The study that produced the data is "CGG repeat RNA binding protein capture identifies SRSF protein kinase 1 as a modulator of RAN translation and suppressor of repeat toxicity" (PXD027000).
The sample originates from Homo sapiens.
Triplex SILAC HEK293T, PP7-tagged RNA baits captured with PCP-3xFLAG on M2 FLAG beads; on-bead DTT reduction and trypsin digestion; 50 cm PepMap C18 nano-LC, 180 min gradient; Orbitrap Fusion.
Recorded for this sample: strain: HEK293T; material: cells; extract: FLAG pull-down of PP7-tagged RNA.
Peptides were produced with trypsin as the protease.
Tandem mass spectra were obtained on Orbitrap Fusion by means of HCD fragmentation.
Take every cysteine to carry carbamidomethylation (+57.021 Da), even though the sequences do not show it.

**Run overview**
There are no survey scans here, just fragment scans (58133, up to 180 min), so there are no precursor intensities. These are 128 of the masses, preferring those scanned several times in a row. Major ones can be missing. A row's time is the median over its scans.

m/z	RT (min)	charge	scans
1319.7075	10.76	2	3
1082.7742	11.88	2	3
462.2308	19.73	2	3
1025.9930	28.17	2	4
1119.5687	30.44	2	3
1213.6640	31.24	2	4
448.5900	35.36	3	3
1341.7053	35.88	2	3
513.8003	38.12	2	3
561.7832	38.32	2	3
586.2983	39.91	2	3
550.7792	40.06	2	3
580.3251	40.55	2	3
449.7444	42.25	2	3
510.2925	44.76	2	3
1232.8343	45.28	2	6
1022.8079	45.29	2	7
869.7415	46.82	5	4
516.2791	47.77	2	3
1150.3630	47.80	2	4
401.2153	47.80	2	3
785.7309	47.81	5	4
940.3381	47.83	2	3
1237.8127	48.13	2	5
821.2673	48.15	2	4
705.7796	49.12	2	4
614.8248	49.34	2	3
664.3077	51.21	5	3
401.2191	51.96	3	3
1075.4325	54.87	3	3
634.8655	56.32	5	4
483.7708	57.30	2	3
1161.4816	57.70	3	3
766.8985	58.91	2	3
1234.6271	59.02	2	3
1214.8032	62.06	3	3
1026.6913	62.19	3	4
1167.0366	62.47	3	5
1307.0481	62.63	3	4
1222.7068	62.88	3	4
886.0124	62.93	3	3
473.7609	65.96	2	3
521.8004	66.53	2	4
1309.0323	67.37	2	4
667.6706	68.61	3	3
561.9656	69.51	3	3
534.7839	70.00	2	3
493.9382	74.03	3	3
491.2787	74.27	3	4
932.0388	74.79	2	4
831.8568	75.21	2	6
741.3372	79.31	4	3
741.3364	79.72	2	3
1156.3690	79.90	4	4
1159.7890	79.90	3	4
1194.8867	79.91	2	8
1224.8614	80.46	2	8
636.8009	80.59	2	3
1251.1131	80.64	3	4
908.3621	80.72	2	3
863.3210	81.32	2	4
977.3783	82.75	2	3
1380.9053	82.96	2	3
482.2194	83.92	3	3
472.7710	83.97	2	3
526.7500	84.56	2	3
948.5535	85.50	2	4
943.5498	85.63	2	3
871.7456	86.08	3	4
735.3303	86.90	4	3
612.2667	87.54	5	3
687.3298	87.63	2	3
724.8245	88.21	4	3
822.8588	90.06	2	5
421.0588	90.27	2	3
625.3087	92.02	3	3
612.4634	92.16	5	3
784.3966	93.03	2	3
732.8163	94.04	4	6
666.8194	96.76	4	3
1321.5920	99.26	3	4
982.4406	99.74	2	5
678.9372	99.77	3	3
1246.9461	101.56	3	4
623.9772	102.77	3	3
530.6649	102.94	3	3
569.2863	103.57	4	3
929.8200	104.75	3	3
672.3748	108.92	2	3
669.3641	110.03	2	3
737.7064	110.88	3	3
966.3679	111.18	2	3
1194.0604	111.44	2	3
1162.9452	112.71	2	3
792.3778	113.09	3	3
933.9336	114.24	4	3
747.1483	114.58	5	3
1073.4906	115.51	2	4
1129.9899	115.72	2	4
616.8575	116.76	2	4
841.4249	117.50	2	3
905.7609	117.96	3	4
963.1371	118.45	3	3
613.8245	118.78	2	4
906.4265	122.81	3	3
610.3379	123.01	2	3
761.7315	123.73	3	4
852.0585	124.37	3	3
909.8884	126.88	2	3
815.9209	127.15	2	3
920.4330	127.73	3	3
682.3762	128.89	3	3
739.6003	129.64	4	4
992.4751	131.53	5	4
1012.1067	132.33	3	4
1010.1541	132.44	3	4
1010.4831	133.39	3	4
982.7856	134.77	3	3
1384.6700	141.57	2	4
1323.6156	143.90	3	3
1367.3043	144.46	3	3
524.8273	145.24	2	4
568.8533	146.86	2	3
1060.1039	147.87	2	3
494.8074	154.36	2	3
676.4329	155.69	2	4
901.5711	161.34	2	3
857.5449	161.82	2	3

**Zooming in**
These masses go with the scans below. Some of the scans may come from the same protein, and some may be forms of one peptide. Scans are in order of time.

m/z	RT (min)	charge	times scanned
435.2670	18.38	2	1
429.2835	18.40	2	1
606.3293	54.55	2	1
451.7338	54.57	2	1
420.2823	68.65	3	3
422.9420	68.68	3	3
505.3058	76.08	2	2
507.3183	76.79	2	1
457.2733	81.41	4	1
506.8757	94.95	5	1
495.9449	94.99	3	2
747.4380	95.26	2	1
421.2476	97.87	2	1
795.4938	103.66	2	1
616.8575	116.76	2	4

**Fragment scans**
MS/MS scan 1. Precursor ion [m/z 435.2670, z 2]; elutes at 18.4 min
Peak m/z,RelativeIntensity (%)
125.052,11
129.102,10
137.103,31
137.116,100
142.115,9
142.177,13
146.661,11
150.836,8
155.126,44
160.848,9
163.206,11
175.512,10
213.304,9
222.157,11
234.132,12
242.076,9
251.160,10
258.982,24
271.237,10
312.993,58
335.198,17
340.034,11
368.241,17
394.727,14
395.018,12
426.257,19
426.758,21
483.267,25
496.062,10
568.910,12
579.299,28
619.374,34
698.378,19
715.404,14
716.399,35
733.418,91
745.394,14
Suggested sequence: K[+8.0142]NK[+8.0142]DNVK[+8.0142] (confidence 99%)
Protein: Large ribosomal subunit protein eL38 (RPL38, P63173)
Annotation: 137.116 y1-H2O | 155.126 y1 | 234.132 b2-NH3 | 251.160 b2 | 368.241 y3 | 426.257 precursor-H2O 2+ | 426.758 precursor-NH3 2+ | 483.267 y4 | 619.374 y5 | 698.378 b6-NH3 | 715.404 b6 | 716.399 y6-NH3 | 733.418 y6

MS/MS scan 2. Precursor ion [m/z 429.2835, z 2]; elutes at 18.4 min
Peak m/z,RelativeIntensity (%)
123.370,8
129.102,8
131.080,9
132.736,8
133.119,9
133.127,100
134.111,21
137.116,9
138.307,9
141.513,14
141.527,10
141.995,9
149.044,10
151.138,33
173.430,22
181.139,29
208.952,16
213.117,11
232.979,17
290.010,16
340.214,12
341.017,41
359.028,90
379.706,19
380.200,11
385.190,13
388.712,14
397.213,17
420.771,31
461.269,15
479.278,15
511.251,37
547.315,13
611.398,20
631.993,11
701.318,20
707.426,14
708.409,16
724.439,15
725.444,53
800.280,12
Suggested sequence: K[+4.0251]NK[+4.0251]DNVK[+4.0251] (confidence 99%)
Protein: Large ribosomal subunit protein eL38 (RPL38, P63173)
Annotation: 133.127 y1-H2O | 134.111 y1-NH3 | 151.138 y1 | 420.771 precursor-NH3 2+ | 461.269 y4-H2O | 479.278 y4 | 611.398 y5 | 707.426 b6 | 708.409 y6-NH3 | 725.444 y6

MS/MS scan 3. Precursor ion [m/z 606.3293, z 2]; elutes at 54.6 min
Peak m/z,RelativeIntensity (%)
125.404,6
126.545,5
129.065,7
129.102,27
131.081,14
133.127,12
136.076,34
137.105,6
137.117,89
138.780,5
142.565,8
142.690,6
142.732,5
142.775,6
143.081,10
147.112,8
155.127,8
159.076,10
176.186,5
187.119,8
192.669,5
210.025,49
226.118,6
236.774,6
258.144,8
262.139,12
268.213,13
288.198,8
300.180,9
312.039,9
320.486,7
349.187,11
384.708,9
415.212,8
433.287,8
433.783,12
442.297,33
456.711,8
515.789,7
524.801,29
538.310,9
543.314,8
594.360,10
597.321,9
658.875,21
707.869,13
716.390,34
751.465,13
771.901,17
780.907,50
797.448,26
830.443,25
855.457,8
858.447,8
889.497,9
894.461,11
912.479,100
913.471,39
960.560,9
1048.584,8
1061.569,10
Suggested sequence: YK[+8.0142]DGTELELK[+8.0142] (confidence 98%)
Protein: Delta(14)-sterol reductase LBR (LBR, Q14739)
Annotation: 136.076 immonium Y | 137.117 y1-H2O | 155.127 y1 | 268.213 y2 | 300.180 b2 | 415.212 b3 | 515.789 y9-H2O 2+ | 524.801 y9 2+ | 597.321 precursor-H2O 2+ | 797.448 y7 | 894.461 y8-H2O | 912.479 y8 | 1048.584 y9

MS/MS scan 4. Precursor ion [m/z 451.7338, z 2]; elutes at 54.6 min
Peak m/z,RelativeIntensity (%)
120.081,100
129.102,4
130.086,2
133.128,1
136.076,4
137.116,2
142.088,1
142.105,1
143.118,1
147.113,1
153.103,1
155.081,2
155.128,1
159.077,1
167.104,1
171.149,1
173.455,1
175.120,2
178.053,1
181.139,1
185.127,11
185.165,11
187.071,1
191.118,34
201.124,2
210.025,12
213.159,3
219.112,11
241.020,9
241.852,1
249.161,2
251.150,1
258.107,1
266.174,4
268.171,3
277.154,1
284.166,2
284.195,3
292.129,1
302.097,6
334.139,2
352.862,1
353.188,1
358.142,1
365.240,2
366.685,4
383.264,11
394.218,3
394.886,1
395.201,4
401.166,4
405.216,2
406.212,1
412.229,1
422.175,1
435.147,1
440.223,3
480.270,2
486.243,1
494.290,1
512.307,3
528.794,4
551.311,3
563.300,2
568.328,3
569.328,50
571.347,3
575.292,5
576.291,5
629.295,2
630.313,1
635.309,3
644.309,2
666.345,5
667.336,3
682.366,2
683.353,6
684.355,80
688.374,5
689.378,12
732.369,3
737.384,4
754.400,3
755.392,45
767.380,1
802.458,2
Suggested sequence: FADGEVVR[+10.0083] (confidence 99%)
Protein: Delta(14)-sterol reductase LBR (LBR, Q14739)
Annotation: 120.081 immonium F | 159.077 int. AD-CO | 185.127 y1 | 187.071 int. AD | 191.118 a2 | 219.112 b2 | 284.195 y2 | 302.097 int. DGE | 334.139 b3 | 383.264 y3 | 401.166 int. DGEV | 512.307 y4 | 551.311 y5-H2O | 569.328 y5 | 666.345 y6-H2O | 684.355 y6 | 737.384 y7-H2O | 755.392 y7

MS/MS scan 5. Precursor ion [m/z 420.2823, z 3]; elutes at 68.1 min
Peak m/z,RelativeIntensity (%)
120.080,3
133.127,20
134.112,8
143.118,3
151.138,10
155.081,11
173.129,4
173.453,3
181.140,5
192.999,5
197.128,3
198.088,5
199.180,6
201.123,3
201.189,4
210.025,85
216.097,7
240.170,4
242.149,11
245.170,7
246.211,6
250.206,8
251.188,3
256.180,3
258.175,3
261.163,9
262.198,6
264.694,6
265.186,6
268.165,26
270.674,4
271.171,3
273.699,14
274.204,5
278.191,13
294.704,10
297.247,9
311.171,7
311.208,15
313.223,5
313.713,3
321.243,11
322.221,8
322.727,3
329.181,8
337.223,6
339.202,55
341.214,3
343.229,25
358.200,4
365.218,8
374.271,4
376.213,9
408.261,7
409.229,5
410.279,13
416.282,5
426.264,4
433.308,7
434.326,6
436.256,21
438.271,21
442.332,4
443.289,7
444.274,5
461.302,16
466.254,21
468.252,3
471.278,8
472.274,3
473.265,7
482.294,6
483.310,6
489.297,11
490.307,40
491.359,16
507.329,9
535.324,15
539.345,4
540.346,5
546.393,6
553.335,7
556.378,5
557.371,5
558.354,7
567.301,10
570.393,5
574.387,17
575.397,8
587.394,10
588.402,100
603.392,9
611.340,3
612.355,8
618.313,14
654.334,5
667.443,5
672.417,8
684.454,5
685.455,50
Suggested sequence: LK[+4.0251]QSLPPGLAVK[+4.0251] (confidence 99%)
Protein: Large ribosomal subunit protein eL38 (RPL38, P63173)
Annotation: 133.127 y1-H2O | 134.112 y1-NH3 | 151.138 y1 | 242.149 int. GLA | 246.211 b2 | 250.206 y2 | 268.165 int. PGL | 294.704 y6 2+ | 311.171 int. QSL-H2O | 321.243 y3 | 329.181 int. QSL | 339.202 int. PGLA | 343.229 y7 2+ | 365.218 int. LPPG | 374.271 b3 | 433.308 a4 | 434.326 y4 | 436.256 int. PPGLA | 438.271 int. PGLAV | 443.289 y9 2+ | 444.274 b4-NH3 | 461.302 b4 | 535.324 int. PPGLAV | 546.393 a5 | 556.378 b5-H2O | 574.387 b5 | 588.402 y6 | 685.455 y7

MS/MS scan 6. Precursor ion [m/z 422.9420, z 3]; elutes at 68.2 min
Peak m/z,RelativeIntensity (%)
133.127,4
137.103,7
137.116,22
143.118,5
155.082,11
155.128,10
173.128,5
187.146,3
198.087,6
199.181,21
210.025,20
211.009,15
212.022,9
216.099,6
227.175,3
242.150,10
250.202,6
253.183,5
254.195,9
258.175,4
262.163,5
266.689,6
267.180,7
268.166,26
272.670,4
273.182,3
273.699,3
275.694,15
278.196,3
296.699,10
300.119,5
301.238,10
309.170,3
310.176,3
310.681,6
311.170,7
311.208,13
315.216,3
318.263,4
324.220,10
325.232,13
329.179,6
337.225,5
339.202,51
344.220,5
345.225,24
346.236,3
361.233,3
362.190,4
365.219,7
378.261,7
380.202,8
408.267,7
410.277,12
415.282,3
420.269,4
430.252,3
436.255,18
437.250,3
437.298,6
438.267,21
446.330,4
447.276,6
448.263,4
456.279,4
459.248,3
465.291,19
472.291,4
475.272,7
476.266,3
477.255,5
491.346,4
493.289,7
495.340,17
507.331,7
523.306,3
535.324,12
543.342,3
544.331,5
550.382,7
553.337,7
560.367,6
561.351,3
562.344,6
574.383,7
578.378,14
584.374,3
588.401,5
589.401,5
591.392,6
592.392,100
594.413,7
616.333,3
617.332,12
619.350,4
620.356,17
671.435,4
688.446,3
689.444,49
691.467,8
Suggested sequence: LK[+8.0142]QSLPPGLAVK[+8.0142] (confidence 99%)
Protein: Large ribosomal subunit protein eL38 (RPL38, P63173)
Annotation: 137.116 y1-H2O | 155.128 y1 | 242.150 int. GLA | 250.202 b2 | 254.195 y2 | 268.166 int. PGL | 296.699 y6 2+ | 325.232 y3 | 339.202 int. PGLA | 345.225 y7 2+ | 361.233 b3-NH3 | 365.219 int. LPPG | 378.261 b3 | 436.255 int. PPGLA | 437.298 a4 | 447.276 b4-H2O | 448.263 b4-NH3 | 465.291 b4 | 495.340 y5 | 535.324 int. PPGLAV | 550.382 a5 | 560.367 b5-H2O | 561.351 b5-NH3 | 578.378 b5 | 592.392 y6 | 689.444 y7

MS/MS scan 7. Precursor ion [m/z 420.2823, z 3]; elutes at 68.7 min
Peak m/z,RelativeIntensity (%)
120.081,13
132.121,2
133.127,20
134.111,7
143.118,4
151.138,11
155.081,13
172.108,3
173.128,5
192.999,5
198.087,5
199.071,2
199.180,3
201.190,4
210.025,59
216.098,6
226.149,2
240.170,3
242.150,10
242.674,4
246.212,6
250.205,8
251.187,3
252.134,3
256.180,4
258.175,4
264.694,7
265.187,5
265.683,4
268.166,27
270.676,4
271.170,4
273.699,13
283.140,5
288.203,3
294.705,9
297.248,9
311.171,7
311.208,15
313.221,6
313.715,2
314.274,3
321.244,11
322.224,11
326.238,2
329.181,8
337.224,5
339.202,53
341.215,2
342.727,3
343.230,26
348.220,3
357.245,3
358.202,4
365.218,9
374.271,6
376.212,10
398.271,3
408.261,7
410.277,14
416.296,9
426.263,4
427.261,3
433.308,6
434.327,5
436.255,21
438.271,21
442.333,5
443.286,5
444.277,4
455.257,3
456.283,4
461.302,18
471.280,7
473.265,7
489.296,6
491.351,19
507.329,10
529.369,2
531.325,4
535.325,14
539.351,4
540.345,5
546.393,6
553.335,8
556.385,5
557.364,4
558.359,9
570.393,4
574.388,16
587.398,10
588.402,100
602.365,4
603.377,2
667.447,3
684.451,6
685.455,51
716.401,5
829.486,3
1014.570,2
Same precursor as scan 5. Shared peaks include scan 5's y2, y3, y4, y6, y6 2+, y7, y7 2+ and y9 2+.
Suggested sequence: LK[+4.0251]QSLPPGLAVK[+4.0251] (confidence 99%)
Protein: Large ribosomal subunit protein eL38 (RPL38, P63173)
Annotation: 133.127 y1-H2O | 134.111 y1-NH3 | 151.138 y1 | 242.150 int. GLA | 246.212 b2 | 250.205 y2 | 252.134 int. PPG | 268.166 int. PGL | 294.705 y6 2+ | 311.171 int. QSL-H2O | 321.244 y3 | 329.181 int. QSL | 339.202 int. PGLA | 343.230 y7 2+ | 348.220 int. K[+4.0251]QS | 357.245 b3-NH3 | 365.218 int. LPPG | 374.271 b3 | 433.308 a4 | 434.327 y4 | 436.255 int. PPGLA | 438.271 int. PGLAV | 443.286 y9 2+ | 444.277 b4-NH3 | 461.302 b4 | 491.351 y5 | 535.325 int. PPGLAV | 546.393 a5 | 557.364 b5-NH3 | 574.388 b5 | 588.402 y6 | 685.455 y7

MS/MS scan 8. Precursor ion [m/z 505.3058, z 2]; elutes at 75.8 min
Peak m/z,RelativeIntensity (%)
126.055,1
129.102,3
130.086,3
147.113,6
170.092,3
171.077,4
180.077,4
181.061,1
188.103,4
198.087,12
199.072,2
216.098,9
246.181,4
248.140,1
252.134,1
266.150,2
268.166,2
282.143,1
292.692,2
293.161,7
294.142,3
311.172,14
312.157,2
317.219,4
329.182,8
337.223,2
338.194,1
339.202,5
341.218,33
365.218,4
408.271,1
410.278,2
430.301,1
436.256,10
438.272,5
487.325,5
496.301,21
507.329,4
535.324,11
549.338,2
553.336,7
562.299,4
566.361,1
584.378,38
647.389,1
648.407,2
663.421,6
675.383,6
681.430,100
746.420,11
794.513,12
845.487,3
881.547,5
Suggested sequence: QSLPPGLAVK (confidence 99%)
Protein: Large ribosomal subunit protein eL38 (RPL38, P63173)
Annotation: 129.102 y1-H2O | 130.086 y1-NH3 | 147.113 y1 | 188.103 a2 | 198.087 b2-H2O | 199.072 b2-NH3 | 216.098 b2 | 246.181 y2 | 252.134 int. PPG | 268.166 int. PGL | 292.692 y6 2+ | 311.172 b3-H2O | 312.157 b3-NH3 | 317.219 y3 | 329.182 b3 | 339.202 int. PGLA | 341.218 y7 2+ | 365.218 int. LPPG | 430.301 y4 | 436.256 int. PPGLA | 438.272 int. PGLAV | 487.325 y5 | 496.301 precursor-H2O 2+ | 535.324 int. PPGLAV | 562.299 b6-H2O | 584.378 y6 | 675.383 b7-H2O | 681.430 y7 | 746.420 b8-H2O | 794.513 y8 | 845.487 b9-H2O | 881.547 y9

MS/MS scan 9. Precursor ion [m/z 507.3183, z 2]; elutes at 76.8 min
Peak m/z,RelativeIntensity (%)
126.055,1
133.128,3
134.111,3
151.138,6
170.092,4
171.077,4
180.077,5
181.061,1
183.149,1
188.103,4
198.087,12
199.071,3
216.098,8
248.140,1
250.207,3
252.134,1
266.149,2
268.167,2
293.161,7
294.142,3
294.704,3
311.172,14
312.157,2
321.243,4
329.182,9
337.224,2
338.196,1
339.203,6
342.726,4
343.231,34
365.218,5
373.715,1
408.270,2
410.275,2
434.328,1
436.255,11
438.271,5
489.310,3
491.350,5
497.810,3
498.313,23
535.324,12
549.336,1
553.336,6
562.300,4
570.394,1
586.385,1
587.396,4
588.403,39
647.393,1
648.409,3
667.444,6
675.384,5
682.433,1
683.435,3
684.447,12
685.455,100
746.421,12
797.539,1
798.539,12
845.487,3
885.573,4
Against scan 8, the neutral mass is about 4.03 Da heavier. The peaks in common include that scan's b2 and b3. Moved by the same mass: scan 8's y1 to 151.138, y2 to 250.207, y3 to 321.243, y4 to 434.328, y5 to 491.350.
Suggested sequence: QSLPPGLAVK[+4.0251] (confidence 99%)
Protein: Large ribosomal subunit protein eL38 (RPL38, P63173)
Annotation: 133.128 y1-H2O | 134.111 y1-NH3 | 151.138 y1 | 188.103 a2 | 198.087 b2-H2O | 199.071 b2-NH3 | 216.098 b2 | 250.207 y2 | 252.134 int. PPG | 268.167 int. PGL | 294.704 y6 2+ | 311.172 b3-H2O | 312.157 b3-NH3 | 321.243 y3 | 329.182 b3 | 339.203 int. PGLA | 343.231 y7 2+ | 365.218 int. LPPG | 434.328 y4 | 436.255 int. PPGLA | 438.271 int. PGLAV | 491.350 y5 | 498.313 precursor-H2O 2+ | 535.324 int. PPGLAV | 562.300 b6-H2O | 588.403 y6 | 675.384 b7-H2O | 685.455 y7 | 746.421 b8-H2O | 798.539 y8 | 845.487 b9-H2O | 885.573 y9

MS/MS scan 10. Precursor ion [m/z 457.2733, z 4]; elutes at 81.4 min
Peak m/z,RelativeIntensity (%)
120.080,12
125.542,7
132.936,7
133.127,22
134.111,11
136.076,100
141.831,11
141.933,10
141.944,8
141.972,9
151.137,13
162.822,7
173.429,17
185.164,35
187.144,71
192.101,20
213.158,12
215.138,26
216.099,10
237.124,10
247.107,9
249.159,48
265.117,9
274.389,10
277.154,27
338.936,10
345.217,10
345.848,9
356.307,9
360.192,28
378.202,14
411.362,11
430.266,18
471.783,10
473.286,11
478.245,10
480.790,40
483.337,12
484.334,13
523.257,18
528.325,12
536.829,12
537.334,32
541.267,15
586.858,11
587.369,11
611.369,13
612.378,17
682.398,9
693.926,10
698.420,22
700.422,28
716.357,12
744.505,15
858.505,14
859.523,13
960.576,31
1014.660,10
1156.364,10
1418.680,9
Suggested sequence: YLYTLVITDK[+4.0251]EK[+4.0251]AEK[+4.0251] (confidence 99%)
Protein: Large ribosomal subunit protein eL38 (RPL38, P63173)
Annotation: 133.127 y1-H2O | 134.111 y1-NH3 | 136.076 immonium Y | 151.137 y1 | 185.164 int. LV-CO | 187.144 int. TL-CO | 213.158 int. LV | 215.138 int. TL | 237.124 int. YT-CO | 247.107 int. YT-H2O | 249.159 a2 | 265.117 int. YT | 277.154 b2 | 360.192 int. LYT-H2O | 378.202 int. LYT | 430.266 y7 2+ | 471.783 y8-H2O 2+ | 478.245 int. TDK[+4.0251]E | 480.790 y8 2+ | 483.337 y4 | 523.257 b4-H2O | 528.325 y9-H2O 2+ | 537.334 y9 2+ | 541.267 b4 | 586.858 y10 2+ | 612.378 y5 | 693.926 y12 2+ | 744.505 y6 | 859.523 y7 | 960.576 y8

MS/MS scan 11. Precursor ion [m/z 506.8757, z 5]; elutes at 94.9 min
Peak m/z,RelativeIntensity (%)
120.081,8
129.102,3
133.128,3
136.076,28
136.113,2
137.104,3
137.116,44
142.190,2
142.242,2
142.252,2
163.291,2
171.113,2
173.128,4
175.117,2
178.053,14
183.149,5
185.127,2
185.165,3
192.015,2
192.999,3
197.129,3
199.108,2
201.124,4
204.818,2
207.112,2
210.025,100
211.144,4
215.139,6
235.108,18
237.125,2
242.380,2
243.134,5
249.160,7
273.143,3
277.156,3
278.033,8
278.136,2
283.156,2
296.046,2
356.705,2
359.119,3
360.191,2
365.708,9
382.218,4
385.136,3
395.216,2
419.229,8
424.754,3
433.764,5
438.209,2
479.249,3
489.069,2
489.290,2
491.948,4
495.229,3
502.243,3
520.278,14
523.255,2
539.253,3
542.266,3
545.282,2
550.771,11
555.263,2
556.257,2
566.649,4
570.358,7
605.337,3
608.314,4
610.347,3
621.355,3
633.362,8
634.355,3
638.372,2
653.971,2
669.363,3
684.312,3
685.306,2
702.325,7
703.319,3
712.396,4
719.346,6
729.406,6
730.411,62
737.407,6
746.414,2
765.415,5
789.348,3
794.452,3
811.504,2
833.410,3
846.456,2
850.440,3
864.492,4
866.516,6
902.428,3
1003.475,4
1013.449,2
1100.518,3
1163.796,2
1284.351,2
Suggested sequence: YK[+8.0142]DGTELELK[+8.0142]ENDIK[+8.0142]PLTSFR[+10.0083] (confidence 90%)
Protein: Delta(14)-sterol reductase LBR (LBR, Q14739)
Annotation: 120.081 immonium F | 136.076 immonium Y | 185.127 y1 | 278.136 b5-H2O 2+ | 283.156 b2-NH3 | 356.705 y6-H2O 2+ | 359.119 int. END | 365.708 y6 2+ | 419.229 y3 | 424.754 y7-H2O 2+ | 433.764 y7 2+ | 491.948 y12 3+ | 495.229 int. K[+8.0142]END | 520.278 y4 | 555.263 b5-H2O | 556.257 b5-NH3 | 610.347 y15 3+ | 633.362 y5 | 669.363 y11 2+ | 684.312 b6-H2O | 702.325 b6 | 712.396 y6-H2O | 730.411 y6 | 737.407 y12 2+ | 866.516 y7

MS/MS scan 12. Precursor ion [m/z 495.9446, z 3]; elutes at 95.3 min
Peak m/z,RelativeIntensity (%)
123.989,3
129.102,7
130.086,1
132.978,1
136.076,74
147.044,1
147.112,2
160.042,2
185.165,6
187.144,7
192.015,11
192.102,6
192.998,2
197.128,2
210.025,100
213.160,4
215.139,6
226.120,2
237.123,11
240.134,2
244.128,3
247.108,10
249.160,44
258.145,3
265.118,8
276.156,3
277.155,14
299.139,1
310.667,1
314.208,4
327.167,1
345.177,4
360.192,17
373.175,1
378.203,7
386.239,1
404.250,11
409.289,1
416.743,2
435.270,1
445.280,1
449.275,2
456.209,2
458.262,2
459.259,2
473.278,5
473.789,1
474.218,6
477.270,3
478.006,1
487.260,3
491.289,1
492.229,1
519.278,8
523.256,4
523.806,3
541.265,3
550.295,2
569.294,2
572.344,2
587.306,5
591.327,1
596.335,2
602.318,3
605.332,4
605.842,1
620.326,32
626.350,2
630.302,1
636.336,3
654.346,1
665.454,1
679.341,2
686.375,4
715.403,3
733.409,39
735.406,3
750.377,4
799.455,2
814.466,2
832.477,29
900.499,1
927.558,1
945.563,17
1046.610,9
Against scan 10, this peptide measures about 340.25 Da lighter. Recurring here: that scan's b2 and b4. Shifted by that mass, divided by the ion's charge: that scan's y6 to 404.250 (y3 here), y7 to 519.278 (y4 here), y8 to 620.326 (y5 here), y8 2+ to 310.667 (y5 2+ here), y12 2+ to 523.806 (y9 2+ here).
Suggested sequence: YLYTLVITDKEK (confidence 99%)
Protein: Large ribosomal subunit protein eL38 (RPL38, P63173)
Annotation: 129.102 y1-H2O | 130.086 y1-NH3 | 136.076 immonium Y | 147.112 y1 | 185.165 int. LV-CO | 187.144 int. TL-CO | 197.128 int. TL-H2O | 213.160 int. LV | 215.139 int. TL | 237.123 int. YT-CO | 244.128 int. DK | 247.108 int. YT-H2O | 249.160 a2 | 258.145 y2-H2O | 265.118 int. YT | 276.156 y2 | 277.155 b2 | 310.667 y5 2+ | 314.208 int. TLV | 327.167 int. TDK-H2O | 345.177 int. TDK | 360.192 int. LYT-H2O | 378.203 int. LYT | 386.239 y3-H2O | 404.250 y3 | 416.743 y7 2+ | 458.262 int. ITDK | 473.278 y8 2+ | 474.218 int. TDKE | 477.270 int. YTLV | 491.289 int. LYTL | 519.278 y4 | 523.256 b4-H2O | 523.806 y9 2+ | 541.265 b4 | 596.335 y10-H2O 2+ | 602.318 y5-H2O | 605.332 y10 2+ | 605.842 b10 2+ | 620.326 y5 | 626.350 a5 | 636.336 b5-H2O | 654.346 b5 | 715.403 y6-H2O | 733.409 y6 | 735.406 b6-H2O | 814.466 y7-H2O | 832.477 y7 | 927.558 y8-H2O | 945.563 y8 | 1046.610 y9

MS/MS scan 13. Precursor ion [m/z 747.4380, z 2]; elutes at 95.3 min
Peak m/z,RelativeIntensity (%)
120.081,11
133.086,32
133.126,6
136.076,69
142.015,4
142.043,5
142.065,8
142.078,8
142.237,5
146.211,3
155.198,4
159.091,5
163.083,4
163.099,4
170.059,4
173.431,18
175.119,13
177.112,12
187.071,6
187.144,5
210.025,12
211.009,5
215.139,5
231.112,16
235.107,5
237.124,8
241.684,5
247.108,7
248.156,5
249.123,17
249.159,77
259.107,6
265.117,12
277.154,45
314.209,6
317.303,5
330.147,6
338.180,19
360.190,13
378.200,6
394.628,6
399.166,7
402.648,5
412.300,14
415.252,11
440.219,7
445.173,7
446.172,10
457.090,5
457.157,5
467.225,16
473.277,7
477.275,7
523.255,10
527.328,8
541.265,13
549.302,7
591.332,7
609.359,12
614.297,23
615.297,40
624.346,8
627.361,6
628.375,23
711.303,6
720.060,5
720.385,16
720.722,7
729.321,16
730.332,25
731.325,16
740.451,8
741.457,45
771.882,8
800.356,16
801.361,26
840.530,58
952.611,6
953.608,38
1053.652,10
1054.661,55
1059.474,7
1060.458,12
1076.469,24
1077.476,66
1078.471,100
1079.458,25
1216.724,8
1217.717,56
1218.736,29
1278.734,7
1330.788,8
Compared with scan 12, this peptide measures about 8.05 Da heavier. The peaks in common include scan 12's b2 and b4. Shifted by that mass: that scan's y3 to 412.300, y4 to 527.328, y5 to 628.375, y6 to 741.457, y7 to 840.530.
Suggested sequence: YLYTLVITDK[+4.0251]EK[+4.0251] (confidence 99%)
Protein: Large ribosomal subunit protein eL38 (RPL38, P63173)
Annotation: 133.126 y1-H2O | 136.076 immonium Y | 249.159 a2 | 277.154 b2 | 314.209 int. TLV | 360.190 int. LYT-H2O | 378.200 int. LYT | 412.300 y3 | 440.219 b3 | 523.255 b4-H2O | 527.328 y4 | 541.265 b4 | 609.359 y10 2+ | 628.375 y5 | 741.457 y6 | 840.530 y7 | 953.608 y8 | 1054.661 y9 | 1217.717 y10 | 1330.788 y11

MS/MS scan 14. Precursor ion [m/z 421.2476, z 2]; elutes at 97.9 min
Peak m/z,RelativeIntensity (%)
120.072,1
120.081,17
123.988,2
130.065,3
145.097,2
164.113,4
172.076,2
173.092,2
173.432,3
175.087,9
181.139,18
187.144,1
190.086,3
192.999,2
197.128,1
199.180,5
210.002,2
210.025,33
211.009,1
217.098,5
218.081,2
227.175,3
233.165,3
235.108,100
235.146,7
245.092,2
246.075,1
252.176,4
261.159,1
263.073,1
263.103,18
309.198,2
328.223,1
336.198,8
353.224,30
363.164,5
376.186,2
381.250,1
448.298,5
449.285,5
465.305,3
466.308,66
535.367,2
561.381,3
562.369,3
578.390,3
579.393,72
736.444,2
Suggested sequence: DFLLTAR[+6.0201] (confidence 99%)
Protein: Large ribosomal subunit protein eL38 (RPL38, P63173)
Annotation: 120.081 immonium F | 145.097 int. TA-CO | 164.113 y1-NH3 | 173.092 int. TA | 181.139 y1 | 199.180 int. LL-CO | 227.175 int. LL | 233.165 int. FL-CO | 235.108 a2 | 235.146 y2-NH3 | 245.092 b2-H2O | 252.176 y2 | 261.159 int. FL | 263.103 b2 | 328.223 int. LLT | 336.198 y3-NH3 | 353.224 y3 | 376.186 b3 | 448.298 y4-H2O | 449.285 y4-NH3 | 466.308 y4 | 561.381 y5-H2O | 562.369 y5-NH3 | 579.393 y5

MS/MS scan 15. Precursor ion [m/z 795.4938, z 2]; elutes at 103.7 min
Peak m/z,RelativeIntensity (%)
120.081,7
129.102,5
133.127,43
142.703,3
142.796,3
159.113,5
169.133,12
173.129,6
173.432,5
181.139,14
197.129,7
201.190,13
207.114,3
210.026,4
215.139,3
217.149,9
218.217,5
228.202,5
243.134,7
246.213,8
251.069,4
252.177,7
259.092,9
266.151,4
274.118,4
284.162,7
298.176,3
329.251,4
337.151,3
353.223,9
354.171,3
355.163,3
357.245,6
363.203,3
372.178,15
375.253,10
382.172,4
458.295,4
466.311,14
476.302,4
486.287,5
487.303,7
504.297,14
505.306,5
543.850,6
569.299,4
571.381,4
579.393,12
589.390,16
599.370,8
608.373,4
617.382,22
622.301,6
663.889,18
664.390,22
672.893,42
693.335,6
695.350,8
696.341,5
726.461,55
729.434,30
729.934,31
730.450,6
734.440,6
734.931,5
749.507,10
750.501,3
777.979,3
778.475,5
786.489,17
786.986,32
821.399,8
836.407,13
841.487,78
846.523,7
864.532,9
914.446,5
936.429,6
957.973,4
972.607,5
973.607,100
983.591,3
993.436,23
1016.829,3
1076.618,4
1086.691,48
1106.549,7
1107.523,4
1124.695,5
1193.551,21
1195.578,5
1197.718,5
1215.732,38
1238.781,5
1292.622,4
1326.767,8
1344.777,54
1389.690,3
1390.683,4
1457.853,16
Against scan 14, this peptide measures about 748.49 Da heavier. Recurring here: that scan's y1, y2, y3, y4 and y5.
Suggested sequence: K[+4.0251]IEEIK[+4.0251]DFLLTAR[+6.0201] (confidence 99%)
Protein: Large ribosomal subunit protein eL38 (RPL38, P63173)
Annotation: 120.081 immonium F | 181.139 y1 | 197.129 int. LT-H2O | 215.139 int. LT | 218.217 a2 | 228.202 b2-H2O | 243.134 int. IE | 246.213 b2 | 252.177 y2 | 259.092 int. EE | 353.223 y3 | 357.245 b3-H2O | 372.178 int. IEE | 375.253 b3 | 466.311 y4 | 476.302 a4 | 486.287 b4-H2O | 487.303 y8 2+ | 504.297 b4 | 543.850 y9 2+ | 579.393 y5 | 589.390 a5 | 599.370 b5-H2O | 608.373 y10 2+ | 617.382 b5 | 663.889 y11-H2O 2+ | 664.390 y11-H2O 2+ 13C | 672.893 y11 2+ | 726.461 y6 | 729.434 y12 2+ | 729.934 y12 2+ 13C | 749.507 b6 | 786.489 precursor-H2O 2+ | 786.986 precursor-NH3 2+ | 841.487 y7 | 846.523 b7-H2O | 864.532 b7 | 973.607 y8 | 1086.691 y9 | 1197.718 y10-H2O | 1215.732 y10 | 1326.767 y11-H2O | 1344.777 y11 | 1457.853 y12

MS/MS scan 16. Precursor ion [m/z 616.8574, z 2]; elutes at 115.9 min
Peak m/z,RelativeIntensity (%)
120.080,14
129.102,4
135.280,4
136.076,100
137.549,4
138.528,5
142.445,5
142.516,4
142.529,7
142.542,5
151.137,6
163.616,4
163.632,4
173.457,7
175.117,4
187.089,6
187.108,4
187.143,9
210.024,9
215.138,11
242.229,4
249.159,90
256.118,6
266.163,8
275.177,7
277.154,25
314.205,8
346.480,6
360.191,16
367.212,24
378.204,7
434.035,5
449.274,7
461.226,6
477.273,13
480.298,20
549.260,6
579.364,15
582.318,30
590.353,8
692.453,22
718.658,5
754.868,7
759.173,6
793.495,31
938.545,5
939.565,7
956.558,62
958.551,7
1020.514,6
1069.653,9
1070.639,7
Against scan 13, the neutral mass is about 261.16 Da lighter. The peaks in common include scan 13's b2. Shifted by that mass: that scan's y3 to 151.137 (y1 here), y4 to 266.163 (y2 here), y5 to 367.212 (y3 here), y6 to 480.298 (y4 here), y7 to 579.364 (y5 here).
Suggested sequence: YLYTLVITDK[+4.0251] (confidence 99%)
Protein: Large ribosomal subunit protein eL38 (RPL38, P63173)
Annotation: 136.076 immonium Y | 151.137 y1 | 187.143 int. TL-CO | 215.138 int. TL | 249.159 a2 | 266.163 y2 | 277.154 b2 | 314.205 int. TLV | 360.191 int. LYT-H2O | 367.212 y3 | 378.204 int. LYT | 477.273 int. YTLV | 480.298 y4 | 579.364 y5 | 692.453 y6 | 793.495 y7 | 938.545 y8-H2O | 956.558 y8 | 1069.653 y9

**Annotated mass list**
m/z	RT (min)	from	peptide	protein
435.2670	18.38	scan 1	K[+8.0142]NK[+8.0142]DNVK[+8.0142]	RPL38
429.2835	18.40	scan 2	K[+4.0251]NK[+4.0251]DNVK[+4.0251]	RPL38
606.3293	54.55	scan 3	YK[+8.0142]DGTELELK[+8.0142]	LBR
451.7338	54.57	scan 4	FADGEVVR[+10.0083]	LBR
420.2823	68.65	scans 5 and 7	LK[+4.0251]QSLPPGLAVK[+4.0251]	RPL38
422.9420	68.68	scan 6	LK[+8.0142]QSLPPGLAVK[+8.0142]	RPL38
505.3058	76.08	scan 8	QSLPPGLAVK	RPL38
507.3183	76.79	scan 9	QSLPPGLAVK[+4.0251]	RPL38
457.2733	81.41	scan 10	YLYTLVITDK[+4.0251]EK[+4.0251]AEK[+4.0251]	RPL38
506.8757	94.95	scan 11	YK[+8.0142]DGTELELK[+8.0142]ENDIK[+8.0142]PLTSFR[+10.0083]	LBR
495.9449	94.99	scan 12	YLYTLVITDKEK	RPL38
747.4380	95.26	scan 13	YLYTLVITDK[+4.0251]EK[+4.0251]	RPL38
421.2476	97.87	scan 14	DFLLTAR[+6.0201]	RPL38
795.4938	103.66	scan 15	K[+4.0251]IEEIK[+4.0251]DFLLTAR[+6.0201]	RPL38
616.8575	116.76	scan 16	YLYTLVITDK[+4.0251]	RPL38

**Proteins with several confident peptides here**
- Scans 1, 2, 5, 6, 7, 8, 9, 10, 12, 13, 14, 15 and 16: 8 peptides of Large ribosomal subunit protein eL38 (RPL38, P63173). These scans cover residues 4-16, 27-33 and 41-67 of its 70 residues.
- Scans 3, 4 and 11: 3 peptides of Delta(14)-sterol reductase LBR (LBR, Q14739). These scans cover residues 6-13 and 41-61 of its 615 residues.